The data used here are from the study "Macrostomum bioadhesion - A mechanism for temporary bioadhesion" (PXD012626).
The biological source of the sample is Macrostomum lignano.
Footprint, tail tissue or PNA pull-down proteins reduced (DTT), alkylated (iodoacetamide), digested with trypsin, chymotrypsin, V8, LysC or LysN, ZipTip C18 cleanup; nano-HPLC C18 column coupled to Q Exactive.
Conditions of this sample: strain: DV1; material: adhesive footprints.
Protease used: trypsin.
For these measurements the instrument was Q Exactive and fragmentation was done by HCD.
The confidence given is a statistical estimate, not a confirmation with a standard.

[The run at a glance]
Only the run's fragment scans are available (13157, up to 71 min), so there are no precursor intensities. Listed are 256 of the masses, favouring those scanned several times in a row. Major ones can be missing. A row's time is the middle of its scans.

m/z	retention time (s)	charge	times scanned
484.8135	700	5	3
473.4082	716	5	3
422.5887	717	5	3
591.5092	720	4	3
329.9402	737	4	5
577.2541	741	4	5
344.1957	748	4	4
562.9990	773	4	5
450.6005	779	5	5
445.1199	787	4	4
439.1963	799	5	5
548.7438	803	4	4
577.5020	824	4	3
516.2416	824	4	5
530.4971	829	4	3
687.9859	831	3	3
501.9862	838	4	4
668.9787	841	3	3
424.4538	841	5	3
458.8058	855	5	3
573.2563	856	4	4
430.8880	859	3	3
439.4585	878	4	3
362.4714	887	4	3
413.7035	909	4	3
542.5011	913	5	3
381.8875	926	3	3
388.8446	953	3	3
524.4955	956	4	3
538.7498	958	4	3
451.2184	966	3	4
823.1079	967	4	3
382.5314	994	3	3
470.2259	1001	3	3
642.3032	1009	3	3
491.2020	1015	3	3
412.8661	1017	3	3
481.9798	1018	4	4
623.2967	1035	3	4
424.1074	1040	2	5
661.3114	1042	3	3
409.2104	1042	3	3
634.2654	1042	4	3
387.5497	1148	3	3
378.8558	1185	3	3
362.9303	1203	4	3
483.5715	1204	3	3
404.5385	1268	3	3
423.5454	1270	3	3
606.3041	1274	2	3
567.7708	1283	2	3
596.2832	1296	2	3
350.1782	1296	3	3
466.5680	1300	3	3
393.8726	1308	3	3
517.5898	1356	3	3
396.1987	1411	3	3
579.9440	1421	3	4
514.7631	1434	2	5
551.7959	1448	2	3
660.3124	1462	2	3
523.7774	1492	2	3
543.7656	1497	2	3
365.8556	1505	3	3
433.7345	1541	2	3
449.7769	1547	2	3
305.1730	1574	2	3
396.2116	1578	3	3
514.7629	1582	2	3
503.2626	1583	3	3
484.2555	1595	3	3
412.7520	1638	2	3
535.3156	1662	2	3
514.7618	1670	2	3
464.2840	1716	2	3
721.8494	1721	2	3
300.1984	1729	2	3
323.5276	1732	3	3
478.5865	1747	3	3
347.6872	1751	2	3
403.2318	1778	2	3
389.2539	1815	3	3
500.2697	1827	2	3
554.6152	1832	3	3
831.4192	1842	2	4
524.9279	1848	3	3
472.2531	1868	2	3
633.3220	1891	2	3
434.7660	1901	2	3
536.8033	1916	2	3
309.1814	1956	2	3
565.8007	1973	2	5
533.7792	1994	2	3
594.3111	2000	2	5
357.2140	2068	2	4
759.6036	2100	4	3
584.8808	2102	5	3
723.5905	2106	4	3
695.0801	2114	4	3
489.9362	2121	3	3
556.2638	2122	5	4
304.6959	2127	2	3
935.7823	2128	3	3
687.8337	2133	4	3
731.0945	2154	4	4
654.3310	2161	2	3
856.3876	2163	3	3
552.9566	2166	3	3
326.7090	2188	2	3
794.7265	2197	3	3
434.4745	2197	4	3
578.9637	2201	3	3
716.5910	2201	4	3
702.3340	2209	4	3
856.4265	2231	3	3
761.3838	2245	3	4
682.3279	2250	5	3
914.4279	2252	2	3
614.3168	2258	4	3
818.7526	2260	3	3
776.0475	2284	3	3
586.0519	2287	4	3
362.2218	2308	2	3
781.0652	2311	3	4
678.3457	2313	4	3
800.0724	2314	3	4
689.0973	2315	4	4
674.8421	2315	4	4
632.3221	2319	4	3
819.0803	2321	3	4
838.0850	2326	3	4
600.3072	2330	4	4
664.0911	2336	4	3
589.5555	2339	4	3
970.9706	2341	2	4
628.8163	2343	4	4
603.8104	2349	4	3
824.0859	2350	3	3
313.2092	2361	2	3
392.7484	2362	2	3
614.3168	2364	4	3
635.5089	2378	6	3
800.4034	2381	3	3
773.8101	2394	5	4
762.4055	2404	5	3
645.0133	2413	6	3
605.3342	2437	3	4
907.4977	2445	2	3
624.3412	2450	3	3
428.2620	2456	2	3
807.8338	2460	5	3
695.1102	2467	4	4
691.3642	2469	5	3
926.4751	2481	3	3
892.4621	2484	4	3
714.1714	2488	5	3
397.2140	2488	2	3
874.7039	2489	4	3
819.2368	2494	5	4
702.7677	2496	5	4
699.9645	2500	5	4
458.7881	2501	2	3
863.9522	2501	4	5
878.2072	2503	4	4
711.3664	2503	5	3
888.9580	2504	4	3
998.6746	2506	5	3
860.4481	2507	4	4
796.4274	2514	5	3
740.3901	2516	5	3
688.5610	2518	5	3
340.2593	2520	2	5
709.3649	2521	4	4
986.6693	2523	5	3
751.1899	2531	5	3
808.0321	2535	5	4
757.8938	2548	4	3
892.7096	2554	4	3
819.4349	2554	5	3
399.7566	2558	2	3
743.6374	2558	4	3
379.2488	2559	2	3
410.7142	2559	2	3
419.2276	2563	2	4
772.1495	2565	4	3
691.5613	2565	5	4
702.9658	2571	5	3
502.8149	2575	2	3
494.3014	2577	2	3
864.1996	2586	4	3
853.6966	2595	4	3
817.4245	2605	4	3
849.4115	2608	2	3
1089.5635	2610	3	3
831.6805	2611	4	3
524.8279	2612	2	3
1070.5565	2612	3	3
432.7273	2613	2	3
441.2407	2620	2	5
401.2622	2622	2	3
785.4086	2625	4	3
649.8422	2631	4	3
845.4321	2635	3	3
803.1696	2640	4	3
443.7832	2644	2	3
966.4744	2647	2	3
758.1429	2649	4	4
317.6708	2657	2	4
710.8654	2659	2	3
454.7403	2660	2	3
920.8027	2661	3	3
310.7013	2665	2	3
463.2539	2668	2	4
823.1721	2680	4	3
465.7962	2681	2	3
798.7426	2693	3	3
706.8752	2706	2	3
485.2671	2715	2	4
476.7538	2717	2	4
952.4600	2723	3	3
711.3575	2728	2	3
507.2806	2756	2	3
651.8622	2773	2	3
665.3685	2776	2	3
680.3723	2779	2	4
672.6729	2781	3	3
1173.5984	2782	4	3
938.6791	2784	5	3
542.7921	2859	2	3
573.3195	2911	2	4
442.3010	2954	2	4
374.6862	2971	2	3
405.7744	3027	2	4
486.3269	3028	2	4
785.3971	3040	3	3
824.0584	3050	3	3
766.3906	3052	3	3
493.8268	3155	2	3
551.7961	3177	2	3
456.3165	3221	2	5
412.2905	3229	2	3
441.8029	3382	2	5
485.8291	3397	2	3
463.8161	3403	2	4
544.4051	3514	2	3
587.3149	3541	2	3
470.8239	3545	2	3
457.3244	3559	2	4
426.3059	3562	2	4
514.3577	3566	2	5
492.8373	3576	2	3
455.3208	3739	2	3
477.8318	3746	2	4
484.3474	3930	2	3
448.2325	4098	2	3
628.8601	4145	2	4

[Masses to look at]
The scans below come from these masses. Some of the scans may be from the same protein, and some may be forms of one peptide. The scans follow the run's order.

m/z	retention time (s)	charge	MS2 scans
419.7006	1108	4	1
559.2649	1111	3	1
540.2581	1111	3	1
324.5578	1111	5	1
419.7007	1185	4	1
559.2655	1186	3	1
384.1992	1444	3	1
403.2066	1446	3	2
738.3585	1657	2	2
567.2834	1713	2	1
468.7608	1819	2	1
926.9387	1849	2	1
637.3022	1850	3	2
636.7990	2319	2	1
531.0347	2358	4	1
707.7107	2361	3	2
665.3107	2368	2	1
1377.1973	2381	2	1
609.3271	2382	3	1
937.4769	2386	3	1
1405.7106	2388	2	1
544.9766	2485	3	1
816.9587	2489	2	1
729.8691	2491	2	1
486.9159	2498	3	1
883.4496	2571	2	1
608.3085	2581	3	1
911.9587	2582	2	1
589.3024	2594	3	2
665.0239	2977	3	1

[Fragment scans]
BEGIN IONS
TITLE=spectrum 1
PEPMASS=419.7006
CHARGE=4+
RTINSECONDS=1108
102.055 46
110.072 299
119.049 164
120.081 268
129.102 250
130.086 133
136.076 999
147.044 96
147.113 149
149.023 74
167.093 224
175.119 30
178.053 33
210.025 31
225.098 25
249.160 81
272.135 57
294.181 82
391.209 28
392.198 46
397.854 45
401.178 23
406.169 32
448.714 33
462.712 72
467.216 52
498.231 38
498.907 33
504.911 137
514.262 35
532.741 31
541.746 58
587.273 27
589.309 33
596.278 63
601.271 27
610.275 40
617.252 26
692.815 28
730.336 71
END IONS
Assignments: y(1) at 147.11, y(2) at 294.18, y(5) at 589.31, y(6)(2+) at 392.20, y(11)(3+) at 467.22, y(12)(3+) at 504.91, y(1)-H2O at 129.10, y(1)-NH3 at 130.09, a(2) at 249.16, SH internal at 225.10, RED internal at 401.18, IRED internal at 514.26, imm E at 102.06, imm H at 110.07, imm F at 120.08, imm Y at 136.08
Rank 1: YIREDSEH[Carbamidomethyl]ASHFK (0.75) / [Carbamidomethyl]-YIREDSEHASHFK (0.10)
Localization is not certain.
From: Vitellogenin domain-containing protein (A0A1I8JCU4)

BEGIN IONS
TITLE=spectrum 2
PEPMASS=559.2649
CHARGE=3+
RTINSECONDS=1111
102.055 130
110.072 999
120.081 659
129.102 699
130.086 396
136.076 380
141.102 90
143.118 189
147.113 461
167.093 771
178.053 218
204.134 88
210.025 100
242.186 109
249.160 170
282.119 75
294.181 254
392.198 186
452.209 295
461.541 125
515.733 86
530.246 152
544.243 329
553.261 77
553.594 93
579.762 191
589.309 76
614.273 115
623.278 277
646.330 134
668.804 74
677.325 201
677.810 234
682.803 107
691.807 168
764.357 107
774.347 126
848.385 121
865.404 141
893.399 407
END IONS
Assignments: y(1) at 147.11, y(2) at 294.18, y(5) at 589.31, y(6)(2+) at 392.20, b(5) at 677.33, b(6) at 764.36, b(7) at 893.40, b(8)(2+) at 544.24, b(9)(2+) at 579.76, b(10)(2+) at 623.28, b(11)(2+) at 691.81, y(1)-H2O at 129.10, y(1)-NH3 at 130.09, b(10)-H2O(2+) at 614.27, b(11)-H2O(2+) at 682.80, a(2) at 249.16, a(7) at 865.40, parent-H2O(3+) at 553.26, parent-NH3(3+) at 553.59, imm E at 102.06, imm H at 110.07, imm F at 120.08, imm Y at 136.08
Rank 1: YIREDSEH[Carbamidomethyl]ASHFK (0.70)
From: Vitellogenin domain-containing protein (A0A1I8JCU4), if the peptide is right

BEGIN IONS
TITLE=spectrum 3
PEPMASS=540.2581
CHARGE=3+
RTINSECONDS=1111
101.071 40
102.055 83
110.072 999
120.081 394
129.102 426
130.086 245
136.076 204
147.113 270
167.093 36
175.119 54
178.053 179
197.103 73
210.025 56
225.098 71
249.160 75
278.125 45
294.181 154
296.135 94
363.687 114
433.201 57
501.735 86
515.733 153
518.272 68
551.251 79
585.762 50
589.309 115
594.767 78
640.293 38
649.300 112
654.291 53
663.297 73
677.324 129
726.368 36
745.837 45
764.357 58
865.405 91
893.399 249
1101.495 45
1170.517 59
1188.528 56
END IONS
Assignments: y(1) at 147.11, y(2) at 294.18, y(4) at 518.27, y(5) at 589.31, y(6) at 726.37, y(6)(2+) at 363.69, b(5) at 677.32, b(6) at 764.36, b(7) at 893.40, b(8)(2+) at 515.73, b(9) at 1101.50, b(9)(2+) at 551.25, b(10) at 1188.53, b(10)(2+) at 594.77, b(11)(2+) at 663.30, y(1)-H2O at 129.10, y(1)-NH3 at 130.09, b(10)-H2O at 1170.52, b(10)-H2O(2+) at 585.76, b(11)-H2O(2+) at 654.29, a(2) at 249.16, a(7) at 865.41, SH-CO internal at 197.10, SH internal at 225.10, HAS-H2O internal at 278.13, HAS internal at 296.14, imm E at 102.06, imm H at 110.07, imm F at 120.08, imm Y at 136.08
Rank 1: YIREDSEHASHFK (0.99)
From: Vitellogenin domain-containing protein (A0A1I8JCU4)

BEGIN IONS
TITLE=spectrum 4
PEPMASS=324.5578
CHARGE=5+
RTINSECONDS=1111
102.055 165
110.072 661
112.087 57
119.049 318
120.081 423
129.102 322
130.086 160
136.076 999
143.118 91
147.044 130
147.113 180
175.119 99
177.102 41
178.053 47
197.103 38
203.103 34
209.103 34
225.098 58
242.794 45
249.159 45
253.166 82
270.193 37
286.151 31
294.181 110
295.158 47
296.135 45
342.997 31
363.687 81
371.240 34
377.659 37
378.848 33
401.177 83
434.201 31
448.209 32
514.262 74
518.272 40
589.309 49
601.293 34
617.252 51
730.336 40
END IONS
Same neutral mass as scan 3, in a different charge state and at about the same time. Recurring here: scan 3's y(1), y(2), y(4), y(5) and y(6)(2+).
Assignments: y(1) at 147.11, y(2) at 294.18, y(4) at 518.27, y(5) at 589.31, y(5)(2+) at 295.16, y(6)(2+) at 363.69, y(6)(3+) at 242.79, y(11)(3+) at 448.21, y(1)-H2O at 129.10, y(1)-NH3 at 130.09, y(5)-H2O(2+) at 286.15, a(2) at 249.16, SH-CO internal at 197.10, HA internal at 209.10, SH internal at 225.10, IR internal at 270.19, HAS internal at 296.14, RED internal at 401.18, IRED internal at 514.26, imm E at 102.06, imm H at 110.07, imm R-NH3 at 112.09, imm F at 120.08, imm Y at 136.08
Rank 1: YIREDSEHASHFK (0.99)
From: Vitellogenin domain-containing protein (A0A1I8JCU4)

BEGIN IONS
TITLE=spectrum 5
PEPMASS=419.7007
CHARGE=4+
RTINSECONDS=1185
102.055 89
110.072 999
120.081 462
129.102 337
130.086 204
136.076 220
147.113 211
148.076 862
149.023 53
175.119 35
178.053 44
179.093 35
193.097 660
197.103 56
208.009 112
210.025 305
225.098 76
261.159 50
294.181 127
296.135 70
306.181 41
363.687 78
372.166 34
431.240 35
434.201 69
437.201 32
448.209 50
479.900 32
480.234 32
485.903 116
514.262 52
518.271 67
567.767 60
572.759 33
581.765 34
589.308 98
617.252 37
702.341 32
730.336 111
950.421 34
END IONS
Assignments: none made
Rank 1: no peptide assigned

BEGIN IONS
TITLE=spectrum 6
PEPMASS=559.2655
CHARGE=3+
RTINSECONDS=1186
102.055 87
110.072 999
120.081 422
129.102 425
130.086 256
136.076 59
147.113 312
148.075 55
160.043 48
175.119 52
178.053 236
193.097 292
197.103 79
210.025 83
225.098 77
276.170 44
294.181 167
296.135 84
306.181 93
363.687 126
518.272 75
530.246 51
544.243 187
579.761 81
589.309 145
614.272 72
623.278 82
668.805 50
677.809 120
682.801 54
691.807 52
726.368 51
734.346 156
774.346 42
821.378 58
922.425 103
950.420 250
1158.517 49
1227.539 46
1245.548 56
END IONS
Compared with scan 4, the neutral mass is about 57.02 Da heavier. The peaks in common include that scan's y(1), y(2), y(4), y(5) and y(6)(2+).
Assignments: y(1) at 147.11, y(2) at 294.18, y(4) at 518.27, y(5) at 589.31, y(6) at 726.37, y(6)(2+) at 363.69, b(5) at 734.35, b(6) at 821.38, b(7) at 950.42, b(8)(2+) at 544.24, b(9) at 1158.52, b(9)(2+) at 579.76, b(10) at 1245.55, b(10)(2+) at 623.28, b(11)(2+) at 691.81, y(1)-H2O at 129.10, y(1)-NH3 at 130.09, y(2)-H2O at 276.17, b(10)-H2O at 1227.54, b(10)-H2O(2+) at 614.27, b(11)-H2O(2+) at 682.80, a(1) at 193.10, a(2) at 306.18, a(7) at 922.43, SH-CO internal at 197.10, SH internal at 225.10, HAS internal at 296.14, imm E at 102.06, imm H at 110.07, imm F at 120.08, imm Y at 136.08
Rank 1: [Carbamidomethyl]-YIREDSEHASHFK (0.60)
From: Vitellogenin domain-containing protein (A0A1I8JCU4), if the peptide is right

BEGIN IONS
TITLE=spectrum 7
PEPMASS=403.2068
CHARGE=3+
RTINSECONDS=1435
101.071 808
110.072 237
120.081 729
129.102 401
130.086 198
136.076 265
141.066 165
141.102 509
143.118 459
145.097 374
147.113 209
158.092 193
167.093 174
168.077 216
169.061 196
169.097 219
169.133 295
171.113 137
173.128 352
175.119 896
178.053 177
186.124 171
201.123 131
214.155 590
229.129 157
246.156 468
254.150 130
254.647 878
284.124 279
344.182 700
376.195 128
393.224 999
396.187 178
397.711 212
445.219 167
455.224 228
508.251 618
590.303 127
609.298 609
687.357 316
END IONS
Assignments: y(1) at 175.12, y(2) at 246.16, y(3) at 393.22, y(4) at 508.25, y(5) at 609.30, y(6)(2+) at 397.71, y(7)(2+) at 455.22, y(2)-NH3 at 229.13, y(3)-NH3 at 376.20, b(2)-H2O at 168.08, b(2)-NH3 at 169.06, b(4)-H2O at 396.19, a(1) at 101.07, a(2) at 158.09, GL-CO internal at 143.12, GL internal at 171.11, imm F at 120.08
Rank 1: QGLDK[Carbamidomethyl]TDFAR (0.90)
From: Vitellogenin domain-containing protein (A0A1I8JCU4)

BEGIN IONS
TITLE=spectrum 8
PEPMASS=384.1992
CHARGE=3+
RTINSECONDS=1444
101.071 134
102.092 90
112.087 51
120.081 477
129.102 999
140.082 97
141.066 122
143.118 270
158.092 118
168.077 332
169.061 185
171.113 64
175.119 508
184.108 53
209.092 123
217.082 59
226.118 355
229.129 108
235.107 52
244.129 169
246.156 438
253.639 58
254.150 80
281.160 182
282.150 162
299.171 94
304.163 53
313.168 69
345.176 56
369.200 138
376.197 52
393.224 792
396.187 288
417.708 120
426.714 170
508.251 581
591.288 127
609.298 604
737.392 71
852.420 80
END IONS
Compared with scan 7, this peptide measures about 57.02 Da lighter. Recurring here: scan 7's y(1), y(2), y(3), y(4) and y(5). Moved by the same mass, divided by the ion's charge: that scan's y(6)(2+) to 369.20, y(7)(2+) to 426.71.
Assignments: y(1) at 175.12, y(2) at 246.16, y(3) at 393.22, y(4) at 508.25, y(5) at 609.30, y(6) at 737.39, y(6)(2+) at 369.20, y(7) at 852.42, y(7)(2+) at 426.71, b(3) at 299.17, y(2)-NH3 at 229.13, y(3)-NH3 at 376.20, y(5)-H2O at 591.29, y(7)-H2O(2+) at 417.71, b(2)-H2O at 168.08, b(2)-NH3 at 169.06, b(3)-H2O at 281.16, b(4)-H2O at 396.19, b(6)-H2O(2+) at 313.17, a(1) at 101.07, a(2) at 158.09, GL-CO internal at 143.12, GL internal at 171.11, TD internal at 217.08, DK internal at 244.13, DKT internal at 345.18, imm R-NH3 at 112.09, imm F at 120.08
Rank 1: QGLDKTDFAR (0.99)
From: Vitellogenin domain-containing protein (A0A1I8JCU4)

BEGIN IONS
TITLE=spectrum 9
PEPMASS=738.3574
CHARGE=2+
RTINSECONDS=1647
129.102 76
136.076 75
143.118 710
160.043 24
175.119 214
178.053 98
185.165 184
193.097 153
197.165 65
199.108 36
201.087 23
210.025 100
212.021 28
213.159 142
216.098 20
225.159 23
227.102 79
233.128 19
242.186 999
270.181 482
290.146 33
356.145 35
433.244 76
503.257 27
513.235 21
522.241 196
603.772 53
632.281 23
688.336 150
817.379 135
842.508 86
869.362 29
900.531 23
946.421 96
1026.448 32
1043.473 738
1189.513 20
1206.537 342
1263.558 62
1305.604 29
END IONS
Assignments: y(1) at 175.12, y(2) at 290.15, y(4) at 503.26, y(6) at 688.34, y(7) at 817.38, y(8) at 946.42, y(9) at 1043.47, y(9)(2+) at 522.24, y(10) at 1206.54, y(10)(2+) at 603.77, y(11) at 1305.60, b(2) at 270.18, b(3) at 433.24, y(9)-NH3 at 1026.45, y(9)-H2O(2+) at 513.24, y(10)-NH3 at 1189.51, a(1) at 143.12, a(2) at 242.19, PE-CO internal at 199.11, PE internal at 227.10, PEE internal at 356.15, imm Y at 136.08
Rank 1: [Carbamidomethyl]-LVYPEEGQNVDR (0.80)
From: Vitellogenin domain-containing protein (A0A1I8JCU4), if the peptide is right

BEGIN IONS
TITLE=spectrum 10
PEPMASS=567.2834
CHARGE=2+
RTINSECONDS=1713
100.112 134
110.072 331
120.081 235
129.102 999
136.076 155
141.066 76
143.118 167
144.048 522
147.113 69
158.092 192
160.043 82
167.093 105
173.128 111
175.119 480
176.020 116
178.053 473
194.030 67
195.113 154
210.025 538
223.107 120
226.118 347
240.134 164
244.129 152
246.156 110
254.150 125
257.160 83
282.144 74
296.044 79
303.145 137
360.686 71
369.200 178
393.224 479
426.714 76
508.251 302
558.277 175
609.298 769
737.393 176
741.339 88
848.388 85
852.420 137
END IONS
Against scan 8, this peptide measures about 17.02 Da lighter. Recurring here: scan 8's y(2), y(3), y(4), y(5), y(6), y(6)(2+), y(7) and y(7)(2+). Moved by the same mass: scan 8's b(3) to 282.14.
Assignments: y(1) at 175.12, y(2) at 246.16, y(3) at 393.22, y(4) at 508.25, y(5) at 609.30, y(6) at 737.39, y(6)(2+) at 369.20, y(7) at 852.42, y(7)(2+) at 426.71, b(3) at 282.14, b(7) at 741.34, y(1)-NH3 at 158.09, y(6)-NH3(2+) at 360.69, a(2) at 141.07, a(3) at 254.15, parent-H2O(2+) at 558.28, DK internal at 244.13, imm F at 120.08
Rank 1: [Gln->pyro-Glu]-QGLDKTDFAR (0.99)
From: Vitellogenin domain-containing protein (A0A1I8JCU4)

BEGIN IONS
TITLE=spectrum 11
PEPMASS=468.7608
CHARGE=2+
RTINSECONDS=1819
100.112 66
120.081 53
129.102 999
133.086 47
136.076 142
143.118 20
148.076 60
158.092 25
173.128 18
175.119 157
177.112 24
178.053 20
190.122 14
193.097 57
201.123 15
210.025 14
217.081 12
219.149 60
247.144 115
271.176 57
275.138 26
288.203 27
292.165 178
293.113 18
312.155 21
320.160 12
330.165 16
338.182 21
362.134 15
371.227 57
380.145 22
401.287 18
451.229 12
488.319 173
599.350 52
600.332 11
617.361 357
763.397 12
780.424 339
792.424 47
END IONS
Assignments: y(1) at 175.12, y(2) at 288.20, y(3) at 401.29, y(4) at 488.32, y(5) at 617.36, y(6) at 780.42, b(2) at 320.16, y(1)-NH3 at 158.09, y(2)-NH3 at 271.18, y(5)-H2O at 599.35, y(5)-NH3 at 600.33, y(6)-NH3 at 763.40, a(1) at 129.10, a(2) at 292.17, SI-CO internal at 173.13, SI internal at 201.12, ES internal at 217.08, YE internal at 293.11, ESI-H2O internal at 312.16, ESI internal at 330.17, YES-H2O internal at 362.13, YES internal at 380.15, imm Y at 136.08
Rank 1: [Carbamidomethyl]-VYESILR (0.80)
From: Vitellogenin domain-containing protein (A0A1I8JCU4), if the peptide is right

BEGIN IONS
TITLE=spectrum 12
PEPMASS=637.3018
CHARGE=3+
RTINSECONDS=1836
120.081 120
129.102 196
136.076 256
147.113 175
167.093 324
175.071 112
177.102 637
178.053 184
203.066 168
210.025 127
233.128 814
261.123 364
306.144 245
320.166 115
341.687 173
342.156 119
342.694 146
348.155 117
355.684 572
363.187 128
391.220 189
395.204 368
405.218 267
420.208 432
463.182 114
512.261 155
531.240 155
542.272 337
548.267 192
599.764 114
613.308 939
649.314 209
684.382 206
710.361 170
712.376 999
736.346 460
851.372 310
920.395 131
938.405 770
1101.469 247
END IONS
Assignments: y(1) at 147.11, y(3) at 363.19, y(4) at 420.21, y(5) at 548.27, y(6) at 649.31, y(7) at 736.35, y(8) at 851.37, y(9) at 938.41, y(10) at 1101.47, y(11)(2+) at 599.76, b(3) at 395.20, b(4) at 542.27, b(5) at 613.31, b(6) at 712.38, b(7)(2+) at 405.22, y(1)-H2O at 129.10, y(5)-NH3 at 531.24, y(9)-H2O at 920.40, a(6) at 684.38, SD-CO internal at 175.07, SD internal at 203.07, PY-CO internal at 233.13, PY internal at 261.12, H[Carbamidomethyl]F internal at 342.16, PYS internal at 348.16, PYSD internal at 463.18, VH[Carbamidomethyl]FA internal at 512.26, imm F at 120.08, imm Y at 136.08
Rank 1: TVH[Carbamidomethyl]FAVPYSDSTQGSEK (0.40) / [Carbamidomethyl]-TVHFAVPYSDSTQGSEK (0.35)
Localization is not certain.
From: Vitellogenin domain-containing protein (A0A1I8JCU4), if the peptide is right

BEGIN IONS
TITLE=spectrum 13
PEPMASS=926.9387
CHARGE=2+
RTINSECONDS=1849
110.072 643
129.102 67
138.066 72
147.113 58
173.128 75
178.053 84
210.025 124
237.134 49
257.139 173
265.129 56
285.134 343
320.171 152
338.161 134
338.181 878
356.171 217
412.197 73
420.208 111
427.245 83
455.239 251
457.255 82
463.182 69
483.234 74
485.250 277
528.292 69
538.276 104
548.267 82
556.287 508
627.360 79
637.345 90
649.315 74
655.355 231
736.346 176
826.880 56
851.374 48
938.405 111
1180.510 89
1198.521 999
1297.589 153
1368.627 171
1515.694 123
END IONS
Assignments: y(1) at 147.11, y(4) at 420.21, y(5) at 548.27, y(6) at 649.32, y(7) at 736.35, y(8) at 851.37, y(9) at 938.41, y(11) at 1198.52, y(12) at 1297.59, y(13) at 1368.63, y(14) at 1515.69, y(15)(2+) at 826.88, b(3) at 338.18, b(4) at 485.25, b(5) at 556.29, b(6) at 655.36, y(1)-H2O at 129.10, y(11)-H2O at 1180.51, b(3)-H2O at 320.17, b(5)-H2O at 538.28, b(6)-H2O at 637.35, a(2) at 173.13, a(4) at 457.26, a(5) at 528.29, a(6) at 627.36, VH internal at 237.13, HF-CO internal at 257.14, HF internal at 285.13, HFA internal at 356.17, VHFA internal at 455.24, PYSD internal at 463.18, imm H at 110.07
Rank 1: TVHFAVPYSDSTQGSEK (0.99)
From: Vitellogenin domain-containing protein (A0A1I8JCU4)

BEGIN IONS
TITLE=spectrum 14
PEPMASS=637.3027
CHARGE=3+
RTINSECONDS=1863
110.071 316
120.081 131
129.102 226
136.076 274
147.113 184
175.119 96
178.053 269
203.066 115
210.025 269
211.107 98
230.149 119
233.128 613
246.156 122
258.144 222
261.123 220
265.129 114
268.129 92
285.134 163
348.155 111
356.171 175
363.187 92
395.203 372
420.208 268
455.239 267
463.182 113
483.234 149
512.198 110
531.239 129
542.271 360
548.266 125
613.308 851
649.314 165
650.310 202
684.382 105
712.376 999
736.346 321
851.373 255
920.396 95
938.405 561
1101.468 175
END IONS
Against scan 13, this peptide measures about 57.02 Da heavier. Shared peaks include that scan's y(1), y(4), y(5), y(6), y(7), y(8) and y(9). Shifted by that mass: scan 13's b(3) to 395.20, b(4) to 542.27, b(5) to 613.31, b(6) to 712.38.
Assignments: y(1) at 147.11, y(3) at 363.19, y(4) at 420.21, y(5) at 548.27, y(6) at 649.31, y(7) at 736.35, y(8) at 851.37, y(9) at 938.41, y(10) at 1101.47, b(2) at 258.14, b(3) at 395.20, b(4) at 542.27, b(5) at 613.31, b(6) at 712.38, y(1)-H2O at 129.10, y(5)-NH3 at 531.24, y(9)-H2O at 920.40, a(2) at 230.15, a(6) at 684.38, SD internal at 203.07, PY-CO internal at 233.13, PY internal at 261.12, HF internal at 285.13, PYS internal at 348.16, HFA internal at 356.17, VHFA internal at 455.24, PYSD internal at 463.18, imm H at 110.07, imm F at 120.08, imm Y at 136.08
Rank 1: [Carbamidomethyl]-TVHFAVPYSDSTQGSEK (0.55) / TVH[Carbamidomethyl]FAVPYSDSTQGSEK (0.20)
Localization is not certain.
From: Vitellogenin domain-containing protein (A0A1I8JCU4), if the peptide is right

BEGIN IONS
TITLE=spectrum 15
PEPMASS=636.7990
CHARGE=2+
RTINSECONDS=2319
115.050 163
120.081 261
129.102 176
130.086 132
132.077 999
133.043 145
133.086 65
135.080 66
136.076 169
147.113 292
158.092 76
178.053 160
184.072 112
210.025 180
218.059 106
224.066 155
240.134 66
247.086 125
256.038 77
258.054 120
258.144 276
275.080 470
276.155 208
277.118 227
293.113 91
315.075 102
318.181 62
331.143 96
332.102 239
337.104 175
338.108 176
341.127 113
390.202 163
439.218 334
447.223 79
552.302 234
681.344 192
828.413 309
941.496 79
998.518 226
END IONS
Assignments: y(1) at 147.11, y(2) at 276.16, y(3) at 439.22, y(4) at 552.30, y(5) at 681.34, y(6) at 828.41, y(7) at 941.50, y(8) at 998.52, b(2) at 275.08, b(3) at 332.10, y(1)-H2O at 129.10, y(1)-NH3 at 130.09, y(2)-H2O at 258.14, b(2)-NH3 at 258.05, b(3)-NH3 at 315.08, a(2) at 247.09, C[Carbamidomethyl]G internal at 218.06, FE internal at 277.12, YE internal at 293.11, GLF internal at 318.18, C[Carbamidomethyl]GL internal at 331.14, LFE internal at 390.20, GLFE internal at 447.22, imm F at 120.08, imm C(cam) at 133.04, imm Y at 136.08
Rank 1: NC[Carbamidomethyl]GLFELYEK (0.99)
From: Vitellogenin domain-containing protein (A0A1I8JCU4)

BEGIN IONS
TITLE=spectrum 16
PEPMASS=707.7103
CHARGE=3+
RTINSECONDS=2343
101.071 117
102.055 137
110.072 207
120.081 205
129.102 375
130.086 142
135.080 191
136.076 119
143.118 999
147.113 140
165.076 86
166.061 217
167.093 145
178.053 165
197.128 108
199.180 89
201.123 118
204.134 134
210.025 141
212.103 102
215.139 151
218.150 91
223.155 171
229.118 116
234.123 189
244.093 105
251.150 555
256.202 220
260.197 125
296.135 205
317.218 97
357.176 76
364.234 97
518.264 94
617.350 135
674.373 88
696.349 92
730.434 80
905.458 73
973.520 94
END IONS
Assignments: y(1) at 147.11, y(2) at 260.20, y(5) at 617.35, y(6) at 730.43, y(8) at 973.52, b(2) at 251.15, b(3) at 364.23, b(8)(2+) at 518.26, b(11)(2+) at 696.35, y(1)-H2O at 129.10, y(1)-NH3 at 130.09, a(2) at 223.16, QDL internal at 357.18, imm Q at 101.07, imm E at 102.06, imm H at 110.07
Rank 1: LHLNK[Carbamidomethyl]EQDLNEIVEELK (0.30) / LHLNKE[Carbamidomethyl]QDLNEIVEELK (0.25) / LHLNKEQD[Carbamidomethyl]LNEIVEELK (0.20)
Localization is not certain.
From: Vitellogenin domain-containing protein (A0A1I8JCU4), if the peptide is right

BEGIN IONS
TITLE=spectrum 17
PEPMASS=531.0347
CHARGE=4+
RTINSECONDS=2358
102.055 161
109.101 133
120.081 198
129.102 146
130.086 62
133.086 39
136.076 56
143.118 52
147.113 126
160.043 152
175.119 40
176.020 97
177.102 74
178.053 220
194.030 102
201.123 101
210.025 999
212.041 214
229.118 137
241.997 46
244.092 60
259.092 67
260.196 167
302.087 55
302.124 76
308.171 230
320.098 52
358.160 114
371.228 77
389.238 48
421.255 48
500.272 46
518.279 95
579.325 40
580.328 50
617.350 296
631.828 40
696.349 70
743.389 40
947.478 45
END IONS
Assignments: y(1) at 147.11, y(2) at 260.20, y(3) at 389.24, y(4) at 518.28, y(5) at 617.35, b(2) at 308.17, b(3) at 421.26, b(10)(2+) at 631.83, b(11)(2+) at 696.35, y(1)-H2O at 129.10, y(1)-NH3 at 130.09, y(3)-H2O at 371.23, y(4)-H2O at 500.27, a(1) at 143.12, VEE internal at 358.16, imm E at 102.06
Rank 1: [Carbamidomethyl]-LHLNKEQDLNEIVEELK (0.55) / LH[Carbamidomethyl]LNKEQDLNEIVEELK (0.20)
Localization is not certain.
From: Vitellogenin domain-containing protein (A0A1I8JCU4), if the peptide is right

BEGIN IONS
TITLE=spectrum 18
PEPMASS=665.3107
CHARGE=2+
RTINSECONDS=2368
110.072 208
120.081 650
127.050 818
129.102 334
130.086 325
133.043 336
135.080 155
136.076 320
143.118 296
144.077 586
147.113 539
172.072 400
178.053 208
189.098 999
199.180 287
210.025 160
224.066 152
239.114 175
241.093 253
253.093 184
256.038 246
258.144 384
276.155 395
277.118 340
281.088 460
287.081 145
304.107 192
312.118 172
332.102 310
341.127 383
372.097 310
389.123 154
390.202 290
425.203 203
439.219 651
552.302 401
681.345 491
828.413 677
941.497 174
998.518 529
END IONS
Against scan 15, this peptide measures about 57.02 Da heavier. Shared peaks include that scan's y(1), y(2), y(3), y(4), y(5), y(6), y(7) and y(8). Shifted by that mass: scan 15's b(2) to 332.10, b(3) to 389.12.
Assignments: y(1) at 147.11, y(2) at 276.16, y(3) at 439.22, y(4) at 552.30, y(5) at 681.35, y(6) at 828.41, y(7) at 941.50, y(8) at 998.52, b(1) at 172.07, b(2) at 332.10, b(3) at 389.12, y(1)-H2O at 129.10, y(1)-NH3 at 130.09, y(2)-H2O at 258.14, b(3)-NH3 at 372.10, a(1) at 144.08, a(2) at 304.11, FE internal at 277.12, LFE internal at 390.20, imm F at 120.08, imm C(cam) at 133.04, imm Y at 136.08
Rank 1: [Carbamidomethyl]-NC[Carbamidomethyl]GLFELYEK (0.90)
From: Vitellogenin domain-containing protein (A0A1I8JCU4)

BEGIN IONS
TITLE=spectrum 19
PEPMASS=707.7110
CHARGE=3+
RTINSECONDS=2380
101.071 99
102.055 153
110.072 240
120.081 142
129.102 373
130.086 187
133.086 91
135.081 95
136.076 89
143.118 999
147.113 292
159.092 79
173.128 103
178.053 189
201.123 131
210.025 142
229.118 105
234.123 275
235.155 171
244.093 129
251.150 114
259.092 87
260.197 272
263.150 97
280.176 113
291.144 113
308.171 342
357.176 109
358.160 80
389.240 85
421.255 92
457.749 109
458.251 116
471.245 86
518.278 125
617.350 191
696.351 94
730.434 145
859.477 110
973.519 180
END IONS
Assignments: y(1) at 147.11, y(2) at 260.20, y(3) at 389.24, y(4) at 518.28, y(5) at 617.35, y(6) at 730.43, y(7) at 859.48, y(8) at 973.52, b(2) at 308.17, b(3) at 421.26, b(11)(2+) at 696.35, y(1)-H2O at 129.10, y(1)-NH3 at 130.09, a(1) at 143.12, a(2) at 280.18, DL-CO internal at 201.12, DL internal at 229.12, QD internal at 244.09, HL internal at 251.15, EE internal at 259.09, QDL internal at 357.18, VEE internal at 358.16, EIVE internal at 471.25, imm Q at 101.07, imm E at 102.06, imm H at 110.07
Rank 1: [Carbamidomethyl]-LHLNKEQDLNEIVEELK (0.45) / LH[Carbamidomethyl]LNKEQDLNEIVEELK (0.25)
Localization is not certain.
From: Vitellogenin domain-containing protein (A0A1I8JCU4), if the peptide is right

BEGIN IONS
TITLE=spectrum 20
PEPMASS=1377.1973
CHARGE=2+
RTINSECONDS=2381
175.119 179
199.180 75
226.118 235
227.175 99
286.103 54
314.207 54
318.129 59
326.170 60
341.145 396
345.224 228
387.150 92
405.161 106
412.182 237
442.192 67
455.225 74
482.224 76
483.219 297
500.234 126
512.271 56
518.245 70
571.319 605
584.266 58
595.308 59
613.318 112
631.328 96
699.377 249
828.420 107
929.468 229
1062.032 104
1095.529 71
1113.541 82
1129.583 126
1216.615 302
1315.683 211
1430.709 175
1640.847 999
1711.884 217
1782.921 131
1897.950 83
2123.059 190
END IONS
Assignments: y(1) at 175.12, y(3) at 345.22, y(5) at 571.32, y(6) at 699.38, y(7) at 828.42, y(8) at 929.47, y(10) at 1129.58, y(11) at 1216.62, y(12) at 1315.68, y(13) at 1430.71, y(15) at 1640.85, y(16) at 1711.88, y(17) at 1782.92, y(18) at 1897.95, y(20) at 2123.06, y(20)(2+) at 1062.03, b(2) at 227.18, b(3) at 314.21, b(6) at 631.33, b(11) at 1113.54, b(5)-H2O at 512.27, b(6)-H2O at 613.32, b(11)-H2O at 1095.53, a(2) at 199.18, PQ internal at 226.12, SET internal at 318.13, PID internal at 326.17, PQD internal at 341.15, SSET internal at 405.16, PQDA internal at 412.18, TPQD internal at 442.19, PQDAA internal at 483.22
Rank 1: LLSSETPQDAAPIDVSSLTEQPEGIR (0.99)
From: Vitellogenin domain-containing protein (A0A1I8JCU4)

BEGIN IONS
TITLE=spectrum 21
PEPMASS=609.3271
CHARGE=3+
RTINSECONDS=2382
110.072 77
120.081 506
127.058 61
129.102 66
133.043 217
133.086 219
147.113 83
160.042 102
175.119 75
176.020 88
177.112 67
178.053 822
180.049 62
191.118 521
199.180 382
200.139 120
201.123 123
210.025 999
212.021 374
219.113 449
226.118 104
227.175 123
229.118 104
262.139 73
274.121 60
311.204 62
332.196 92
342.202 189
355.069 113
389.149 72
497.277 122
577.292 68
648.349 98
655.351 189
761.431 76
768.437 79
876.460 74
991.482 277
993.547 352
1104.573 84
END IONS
Assignments: y(1) at 147.11, y(7) at 655.35, y(8) at 768.44, y(10) at 993.55, y(10)(2+) at 497.28, y(11)(2+) at 577.29, b(2) at 219.11, b(3) at 332.20, y(1)-H2O at 129.10, a(2) at 191.12, ILD internal at 342.20, DIC[Carbamidomethyl] internal at 389.15, imm H at 110.07, imm F at 120.08, imm C(cam) at 133.04
Rank 1: AFILDIC[Carbamidomethyl]PQIGSHGAVK (0.90)
From: Vitellogenin domain-containing protein (A0A1I8JCU4)

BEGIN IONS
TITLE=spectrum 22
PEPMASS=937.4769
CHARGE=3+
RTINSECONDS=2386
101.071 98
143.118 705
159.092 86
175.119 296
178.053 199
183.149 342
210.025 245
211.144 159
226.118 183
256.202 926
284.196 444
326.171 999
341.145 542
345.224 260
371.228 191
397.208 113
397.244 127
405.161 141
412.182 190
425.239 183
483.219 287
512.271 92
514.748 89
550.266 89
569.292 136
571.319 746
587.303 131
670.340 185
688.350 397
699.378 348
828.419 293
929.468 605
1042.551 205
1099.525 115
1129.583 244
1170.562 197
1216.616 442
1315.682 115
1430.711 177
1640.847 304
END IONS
Relative to scan 20, the neutral mass is about 57.03 Da heavier. Recurring here: that scan's y(6), y(7), y(8), y(10), y(11), y(12), y(13) and y(15). Shifted by that mass: that scan's b(2) to 284.20, b(3) to 371.23, b(6) to 688.35, b(11) to 1170.56.
Assignments: y(1) at 175.12, y(3) at 345.22, y(5) at 571.32, y(6) at 699.38, y(7) at 828.42, y(8) at 929.47, y(9) at 1042.55, y(10) at 1129.58, y(11) at 1216.62, y(12) at 1315.68, y(13) at 1430.71, y(15) at 1640.85, b(2) at 284.20, b(3) at 371.23, b(5) at 587.30, b(6) at 688.35, b(10) at 1099.53, b(11) at 1170.56, b(5)-H2O at 569.29, b(6)-H2O at 670.34, a(1) at 143.12, a(2) at 256.20, PI-CO internal at 183.15, PI internal at 211.14, PQ internal at 226.12, PID internal at 326.17, PQD internal at 341.15, APID internal at 397.21, SSET internal at 405.16, PQDA internal at 412.18, PIDV internal at 425.24, PQDAA internal at 483.22, PIDVS internal at 512.27, imm Q at 101.07
Rank 1: [Carbamidomethyl]-LLSSETPQDAAPIDVSSLTEQPEGIR (0.70)
From: Vitellogenin domain-containing protein (A0A1I8JCU4), if the peptide is right

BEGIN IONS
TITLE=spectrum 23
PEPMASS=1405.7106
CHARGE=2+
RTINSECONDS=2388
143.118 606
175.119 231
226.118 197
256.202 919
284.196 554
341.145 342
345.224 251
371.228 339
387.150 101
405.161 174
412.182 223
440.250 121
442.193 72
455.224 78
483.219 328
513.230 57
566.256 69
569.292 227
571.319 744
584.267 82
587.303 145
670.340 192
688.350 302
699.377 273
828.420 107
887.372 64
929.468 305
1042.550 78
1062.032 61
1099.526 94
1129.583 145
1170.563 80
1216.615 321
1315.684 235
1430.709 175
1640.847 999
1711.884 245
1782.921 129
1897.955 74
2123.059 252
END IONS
Relative to scan 20, this peptide measures about 57.03 Da heavier. Shared peaks include that scan's y(12), y(13), y(15), y(16), y(17), y(18), y(20) and y(20)(2+). Moved by the same mass: that scan's b(2) to 284.20, b(3) to 371.23, b(6) to 688.35, b(11) to 1170.56.
Assignments: y(1) at 175.12, y(3) at 345.22, y(5) at 571.32, y(6) at 699.38, y(7) at 828.42, y(8) at 929.47, y(9) at 1042.55, y(10) at 1129.58, y(11) at 1216.62, y(12) at 1315.68, y(13) at 1430.71, y(15) at 1640.85, y(16) at 1711.88, y(17) at 1782.92, y(18) at 1897.96, y(20) at 2123.06, y(20)(2+) at 1062.03, b(2) at 284.20, b(3) at 371.23, b(5) at 587.30, b(6) at 688.35, b(10) at 1099.53, b(11) at 1170.56, b(4)-H2O at 440.25, b(5)-H2O at 569.29, b(6)-H2O at 670.34, a(1) at 143.12, a(2) at 256.20, PQ internal at 226.12, PQD internal at 341.15, SSET internal at 405.16, PQDA internal at 412.18, TPQD internal at 442.19, PQDAA internal at 483.22
Rank 1: [Carbamidomethyl]-LLSSETPQDAAPIDVSSLTEQPEGIR (0.70)
From: Vitellogenin domain-containing protein (A0A1I8JCU4), if the peptide is right

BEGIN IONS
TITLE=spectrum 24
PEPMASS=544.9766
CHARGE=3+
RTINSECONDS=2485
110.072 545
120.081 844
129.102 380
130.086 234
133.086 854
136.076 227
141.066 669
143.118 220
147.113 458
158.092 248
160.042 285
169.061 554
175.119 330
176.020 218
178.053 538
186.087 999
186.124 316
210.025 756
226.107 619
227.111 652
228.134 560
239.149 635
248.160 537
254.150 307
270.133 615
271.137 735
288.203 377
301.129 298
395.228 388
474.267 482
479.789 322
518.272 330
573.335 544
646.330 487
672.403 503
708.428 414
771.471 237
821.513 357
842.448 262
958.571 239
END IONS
Assignments: y(1) at 147.11, y(2) at 248.16, y(3) at 395.23, y(6) at 708.43, y(7) at 821.51, y(8) at 958.57, y(8)(2+) at 479.79, b(2) at 186.09, y(1)-H2O at 129.10, y(1)-NH3 at 130.09, b(2)-NH3 at 169.06, a(2) at 158.09, imm H at 110.07, imm F at 120.08, imm Y at 136.08
Rank 1: ANLNVYHISIIFTK (0.99)
From: Vitellogenin domain-containing protein (A0A1I8JCU4)

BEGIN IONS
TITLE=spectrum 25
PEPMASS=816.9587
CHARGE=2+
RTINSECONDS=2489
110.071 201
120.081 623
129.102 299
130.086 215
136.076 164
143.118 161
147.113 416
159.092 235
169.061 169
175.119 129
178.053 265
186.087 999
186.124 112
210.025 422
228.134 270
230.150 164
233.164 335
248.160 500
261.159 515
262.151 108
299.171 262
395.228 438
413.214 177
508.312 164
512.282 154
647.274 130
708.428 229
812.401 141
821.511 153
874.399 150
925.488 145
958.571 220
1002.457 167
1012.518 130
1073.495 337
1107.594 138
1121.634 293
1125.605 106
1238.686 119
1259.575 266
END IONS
Same neutral mass as scan 24, in a different charge state and at about the same time. Recurring here: scan 24's b(2), y(1), y(2), y(3), y(6), y(7) and y(8).
Assignments: y(1) at 147.11, y(2) at 248.16, y(3) at 395.23, y(4) at 508.31, y(6) at 708.43, y(7) at 821.51, y(8) at 958.57, y(9) at 1121.63, b(2) at 186.09, b(3) at 299.17, b(4) at 413.21, b(5) at 512.28, b(7) at 812.40, b(8) at 925.49, b(9) at 1012.52, b(10) at 1125.61, b(11) at 1238.69, y(1)-H2O at 129.10, y(1)-NH3 at 130.09, y(2)-H2O at 230.15, b(2)-NH3 at 169.06, b(10)-H2O at 1107.59, NL internal at 228.13, IF-CO internal at 233.16, IF internal at 261.16, imm H at 110.07, imm F at 120.08, imm Y at 136.08
Rank 1: ANLNVYHISIIFTK (0.99)
From: Vitellogenin domain-containing protein (A0A1I8JCU4)

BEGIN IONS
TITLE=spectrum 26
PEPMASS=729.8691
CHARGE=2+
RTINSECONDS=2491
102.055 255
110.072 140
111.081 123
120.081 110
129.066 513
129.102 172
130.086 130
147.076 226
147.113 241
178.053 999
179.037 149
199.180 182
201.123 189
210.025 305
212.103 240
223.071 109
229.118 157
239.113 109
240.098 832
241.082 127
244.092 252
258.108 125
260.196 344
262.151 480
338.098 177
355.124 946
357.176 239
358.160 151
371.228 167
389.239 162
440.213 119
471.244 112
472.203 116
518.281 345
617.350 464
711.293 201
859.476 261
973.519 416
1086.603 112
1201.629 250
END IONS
Assignments: y(1) at 147.11, y(2) at 260.20, y(3) at 389.24, y(4) at 518.28, y(5) at 617.35, y(7) at 859.48, y(8) at 973.52, y(9) at 1086.60, y(10) at 1201.63, b(2) at 258.11, y(1)-H2O at 129.10, y(1)-NH3 at 130.09, y(3)-H2O at 371.23, b(2)-H2O at 240.10, b(2)-NH3 at 241.08, b(3)-H2O at 355.12, b(6)-H2O at 711.29, a(1) at 102.06, DL-CO internal at 201.12, DL internal at 229.12, QD internal at 244.09, QDL internal at 357.18, VEE internal at 358.16, EIVE internal at 471.24, DLNE internal at 472.20
Rank 1: EQDLNEIVEELK (0.99)
From: Vitellogenin domain-containing protein (A0A1I8JCU4)

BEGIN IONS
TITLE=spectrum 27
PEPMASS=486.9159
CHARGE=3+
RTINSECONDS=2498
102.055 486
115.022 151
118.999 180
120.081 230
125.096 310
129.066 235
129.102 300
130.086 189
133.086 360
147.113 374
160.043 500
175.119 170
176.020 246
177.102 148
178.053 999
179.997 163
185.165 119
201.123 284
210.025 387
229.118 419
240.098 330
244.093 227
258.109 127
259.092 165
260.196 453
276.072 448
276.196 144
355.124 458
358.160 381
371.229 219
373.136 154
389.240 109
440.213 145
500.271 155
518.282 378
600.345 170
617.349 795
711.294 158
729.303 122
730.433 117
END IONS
Same neutral mass as scan 26, in a different charge state and at about the same time. Recurring here: scan 26's b(2), y(1), y(2), y(3), y(4) and y(5).
Assignments: y(1) at 147.11, y(2) at 260.20, y(3) at 389.24, y(4) at 518.28, y(5) at 617.35, y(6) at 730.43, b(2) at 258.11, b(3) at 373.14, b(6) at 729.30, y(1)-H2O at 129.10, y(1)-NH3 at 130.09, y(3)-H2O at 371.23, y(4)-H2O at 500.27, b(2)-H2O at 240.10, b(3)-H2O at 355.12, b(6)-H2O at 711.29, a(1) at 102.06, DL-CO internal at 201.12, DL internal at 229.12, QD internal at 244.09, EE internal at 259.09, VEE internal at 358.16
Rank 1: EQDLNEIVEELK (0.99)
From: Vitellogenin domain-containing protein (A0A1I8JCU4)

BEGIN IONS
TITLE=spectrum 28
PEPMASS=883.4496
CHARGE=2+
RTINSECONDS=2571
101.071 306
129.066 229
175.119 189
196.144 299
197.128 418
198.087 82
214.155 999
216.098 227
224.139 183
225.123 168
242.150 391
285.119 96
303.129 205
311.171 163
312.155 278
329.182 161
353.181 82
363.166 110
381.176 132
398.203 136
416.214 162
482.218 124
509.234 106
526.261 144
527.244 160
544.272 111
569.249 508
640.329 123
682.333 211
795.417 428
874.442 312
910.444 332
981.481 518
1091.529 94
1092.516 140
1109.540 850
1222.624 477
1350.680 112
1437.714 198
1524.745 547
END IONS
Assignments: y(1) at 175.12, y(3) at 482.22, y(4) at 569.25, y(5) at 682.33, y(6) at 795.42, y(7) at 910.44, y(8) at 981.48, y(9) at 1109.54, y(10) at 1222.62, y(11) at 1350.68, y(12) at 1437.71, y(13) at 1524.75, b(2) at 242.15, b(3) at 329.18, b(4) at 416.21, b(5) at 544.27, y(9)-H2O at 1091.53, y(9)-NH3 at 1092.52, b(2)-H2O at 224.14, b(2)-NH3 at 225.12, b(3)-H2O at 311.17, b(3)-NH3 at 312.16, b(4)-H2O at 398.20, b(5)-H2O at 526.26, b(5)-NH3 at 527.24, b(6)-NH3 at 640.33, a(1) at 101.07, a(2) at 214.16, parent-H2O(2+) at 874.44, SQ-H2O internal at 198.09, SQ internal at 216.10, SSQ-H2O internal at 285.12, SSQ internal at 303.13
Rank 1: QISSQIQADLISC[Carbamidomethyl]FR (0.99)
From: Vitellogenin domain-containing protein (A0A1I8JCU4)

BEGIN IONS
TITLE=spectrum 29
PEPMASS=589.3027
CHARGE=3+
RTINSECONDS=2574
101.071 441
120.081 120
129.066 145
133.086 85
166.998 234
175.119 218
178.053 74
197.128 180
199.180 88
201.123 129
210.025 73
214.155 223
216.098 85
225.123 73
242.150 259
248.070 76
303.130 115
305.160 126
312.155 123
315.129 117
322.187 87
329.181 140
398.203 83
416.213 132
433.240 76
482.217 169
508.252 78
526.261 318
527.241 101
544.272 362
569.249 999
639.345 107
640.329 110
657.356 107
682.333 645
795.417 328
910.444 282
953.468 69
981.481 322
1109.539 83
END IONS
Same neutral mass as scan 28, at another charge and at about the same time. The peaks in common include scan 28's y(1), y(3), y(4), y(5), y(6), y(7), y(8) and y(9).
Assignments: y(1) at 175.12, y(2) at 322.19, y(3) at 482.22, y(4) at 569.25, y(5) at 682.33, y(6) at 795.42, y(7) at 910.44, y(8) at 981.48, y(9) at 1109.54, b(2) at 242.15, b(3) at 329.18, b(4) at 416.21, b(5) at 544.27, b(6) at 657.36, y(2)-NH3 at 305.16, b(2)-NH3 at 225.12, b(3)-NH3 at 312.16, b(4)-H2O at 398.20, b(5)-H2O at 526.26, b(5)-NH3 at 527.24, b(6)-H2O at 639.35, b(6)-NH3 at 640.33, b(9)-H2O at 953.47, a(1) at 101.07, a(2) at 214.16, IS internal at 201.12, SQ internal at 216.10, SC[Carbamidomethyl] internal at 248.07, SSQ internal at 303.13, QAD internal at 315.13, imm F at 120.08
Rank 1: QISSQIQADLISC[Carbamidomethyl]FR (0.99)
From: Vitellogenin domain-containing protein (A0A1I8JCU4)

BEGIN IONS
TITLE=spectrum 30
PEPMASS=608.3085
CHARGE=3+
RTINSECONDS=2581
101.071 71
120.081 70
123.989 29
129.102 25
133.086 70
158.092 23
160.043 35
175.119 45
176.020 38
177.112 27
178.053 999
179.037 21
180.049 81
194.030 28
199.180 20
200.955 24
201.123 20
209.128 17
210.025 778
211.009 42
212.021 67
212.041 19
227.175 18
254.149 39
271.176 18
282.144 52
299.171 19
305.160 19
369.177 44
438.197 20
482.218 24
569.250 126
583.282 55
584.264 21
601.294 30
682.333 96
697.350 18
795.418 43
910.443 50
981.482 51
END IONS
Compared with scan 29, this peptide measures about 57.02 Da heavier. The peaks in common include that scan's y(1), y(3), y(4), y(5), y(6), y(7) and y(8). Shifted by that mass: that scan's b(2) to 299.17, b(5) to 601.29.
Assignments: y(1) at 175.12, y(3) at 482.22, y(4) at 569.25, y(5) at 682.33, y(6) at 795.42, y(7) at 910.44, y(8) at 981.48, b(2) at 299.17, b(5) at 601.29, y(2)-NH3 at 305.16, b(2)-NH3 at 282.14, b(3)-NH3 at 369.18, b(5)-H2O at 583.28, b(5)-NH3 at 584.26, b(6)-NH3 at 697.35, a(1) at 158.09, a(2) at 271.18, imm Q at 101.07, imm F at 120.08
Rank 1: [Carbamidomethyl]-QISSQIQADLISC[Carbamidomethyl]FR (0.60)
From: Vitellogenin domain-containing protein (A0A1I8JCU4), if the peptide is right

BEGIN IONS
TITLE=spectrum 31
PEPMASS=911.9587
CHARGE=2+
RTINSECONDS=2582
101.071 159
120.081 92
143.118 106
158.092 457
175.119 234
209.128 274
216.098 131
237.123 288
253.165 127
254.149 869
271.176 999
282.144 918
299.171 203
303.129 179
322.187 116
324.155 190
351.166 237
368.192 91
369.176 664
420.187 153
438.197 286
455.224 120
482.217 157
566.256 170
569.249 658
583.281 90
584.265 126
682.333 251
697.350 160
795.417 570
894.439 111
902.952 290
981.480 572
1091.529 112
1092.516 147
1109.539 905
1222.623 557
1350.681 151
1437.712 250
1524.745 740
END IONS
Assignments: none made
Rank 1: no reliable match

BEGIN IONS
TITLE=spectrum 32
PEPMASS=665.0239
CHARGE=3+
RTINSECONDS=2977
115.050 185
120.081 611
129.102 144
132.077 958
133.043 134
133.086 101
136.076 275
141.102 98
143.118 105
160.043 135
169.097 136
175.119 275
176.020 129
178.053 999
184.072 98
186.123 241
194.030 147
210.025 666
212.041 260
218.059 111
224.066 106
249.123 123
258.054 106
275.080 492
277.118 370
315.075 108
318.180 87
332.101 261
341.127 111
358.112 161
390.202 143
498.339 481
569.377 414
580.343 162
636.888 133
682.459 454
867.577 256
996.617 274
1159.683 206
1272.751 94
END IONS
Relative to scan 15, this peptide measures about 720.47 Da heavier. Shared peaks include scan 15's b(2) and b(3). Moved by the same mass: that scan's y(1) to 867.58 (y(7) here), y(2) to 996.62 (y(8) here), y(3) to 1159.68 (y(9) here).
Assignments: y(1) at 175.12, y(4) at 498.34, y(5) at 569.38, y(6) at 682.46, y(7) at 867.58, y(8) at 996.62, y(9) at 1159.68, y(9)(2+) at 580.34, y(10)(2+) at 636.89, b(2) at 275.08, b(3) at 332.10, b(2)-NH3 at 258.05, b(3)-NH3 at 315.08, AP-CO internal at 141.10, AP internal at 169.10, C[Carbamidomethyl]G internal at 218.06, FE-CO internal at 249.12, FE internal at 277.12, GLF internal at 318.18, LFE internal at 390.20, imm F at 120.08, imm C(cam) at 133.04, imm Y at 136.08
Rank 1: NC[Carbamidomethyl]GLFELYEK[Carbamidomethyl]LAPIIR (0.90)
From: Vitellogenin domain-containing protein (A0A1I8JCU4)

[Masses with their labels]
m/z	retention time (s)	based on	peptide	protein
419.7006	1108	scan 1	YIREDSEH[Carbamidomethyl]ASHFK (site uncertain)	Vitellogenin domain-containing protein (A0A1I8JCU4)
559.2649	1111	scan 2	YIREDSEH[Carbamidomethyl]ASHFK (uncertain)	Vitellogenin domain-containing protein (A0A1I8JCU4), if the peptide is right
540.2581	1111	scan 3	YIREDSEHASHFK	Vitellogenin domain-containing protein (A0A1I8JCU4)
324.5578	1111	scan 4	YIREDSEHASHFK	Vitellogenin domain-containing protein (A0A1I8JCU4)
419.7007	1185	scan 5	not assigned	-
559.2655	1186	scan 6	[Carbamidomethyl]-YIREDSEHASHFK (uncertain)	Vitellogenin domain-containing protein (A0A1I8JCU4), if the peptide is right
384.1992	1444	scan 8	QGLDKTDFAR	Vitellogenin domain-containing protein (A0A1I8JCU4)
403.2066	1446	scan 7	QGLDK[Carbamidomethyl]TDFAR	Vitellogenin domain-containing protein (A0A1I8JCU4)
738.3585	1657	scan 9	[Carbamidomethyl]-LVYPEEGQNVDR (uncertain)	Vitellogenin domain-containing protein (A0A1I8JCU4), if the peptide is right
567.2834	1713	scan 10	[Gln->pyro-Glu]-QGLDKTDFAR	Vitellogenin domain-containing protein (A0A1I8JCU4)
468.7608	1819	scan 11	[Carbamidomethyl]-VYESILR (uncertain)	Vitellogenin domain-containing protein (A0A1I8JCU4), if the peptide is right
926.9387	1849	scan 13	TVHFAVPYSDSTQGSEK	Vitellogenin domain-containing protein (A0A1I8JCU4)
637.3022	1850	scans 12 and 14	[Carbamidomethyl]-TVHFAVPYSDSTQGSEK (uncertain)	Vitellogenin domain-containing protein (A0A1I8JCU4), if the peptide is right
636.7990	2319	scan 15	NC[Carbamidomethyl]GLFELYEK	Vitellogenin domain-containing protein (A0A1I8JCU4)
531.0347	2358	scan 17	[Carbamidomethyl]-LHLNKEQDLNEIVEELK (uncertain)	Vitellogenin domain-containing protein (A0A1I8JCU4), if the peptide is right
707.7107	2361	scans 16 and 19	[Carbamidomethyl]-LHLNKEQDLNEIVEELK (only a guess)	Vitellogenin domain-containing protein (A0A1I8JCU4), if the peptide is right
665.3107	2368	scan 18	[Carbamidomethyl]-NC[Carbamidomethyl]GLFELYEK	Vitellogenin domain-containing protein (A0A1I8JCU4)
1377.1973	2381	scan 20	LLSSETPQDAAPIDVSSLTEQPEGIR	Vitellogenin domain-containing protein (A0A1I8JCU4)
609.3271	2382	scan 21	AFILDIC[Carbamidomethyl]PQIGSHGAVK	Vitellogenin domain-containing protein (A0A1I8JCU4)
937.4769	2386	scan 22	[Carbamidomethyl]-LLSSETPQDAAPIDVSSLTEQPEGIR (uncertain)	Vitellogenin domain-containing protein (A0A1I8JCU4), if the peptide is right
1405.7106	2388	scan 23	[Carbamidomethyl]-LLSSETPQDAAPIDVSSLTEQPEGIR (uncertain)	Vitellogenin domain-containing protein (A0A1I8JCU4), if the peptide is right
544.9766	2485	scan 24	ANLNVYHISIIFTK	Vitellogenin domain-containing protein (A0A1I8JCU4)
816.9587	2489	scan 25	ANLNVYHISIIFTK	Vitellogenin domain-containing protein (A0A1I8JCU4)
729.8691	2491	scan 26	EQDLNEIVEELK	Vitellogenin domain-containing protein (A0A1I8JCU4)
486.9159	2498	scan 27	EQDLNEIVEELK	Vitellogenin domain-containing protein (A0A1I8JCU4)
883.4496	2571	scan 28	QISSQIQADLISC[Carbamidomethyl]FR	Vitellogenin domain-containing protein (A0A1I8JCU4)
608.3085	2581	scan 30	[Carbamidomethyl]-QISSQIQADLISC[Carbamidomethyl]FR (uncertain)	Vitellogenin domain-containing protein (A0A1I8JCU4), if the peptide is right
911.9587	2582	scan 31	not assigned	-
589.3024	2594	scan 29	QISSQIQADLISC[Carbamidomethyl]FR	Vitellogenin domain-containing protein (A0A1I8JCU4)
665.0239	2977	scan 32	NC[Carbamidomethyl]GLFELYEK[Carbamidomethyl]LAPIIR	Vitellogenin domain-containing protein (A0A1I8JCU4)

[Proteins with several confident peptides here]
- Scans 1, 3, 4, 7, 8, 10, 13, 15, 18, 20, 21, 24, 25, 26, 27, 28, 29 and 32: 10 peptides of Vitellogenin domain-containing protein (A0A1I8JCU4). These scans cover residues 283-299, 308-333, 386-397, 407-423, 445-458, 561-570, 579-594 and 637-664 of its 2081 residues. Scans 2, 6, 9, 11, 12, 14, 16, 17, 19, 22, 23 and 30 may belong here too.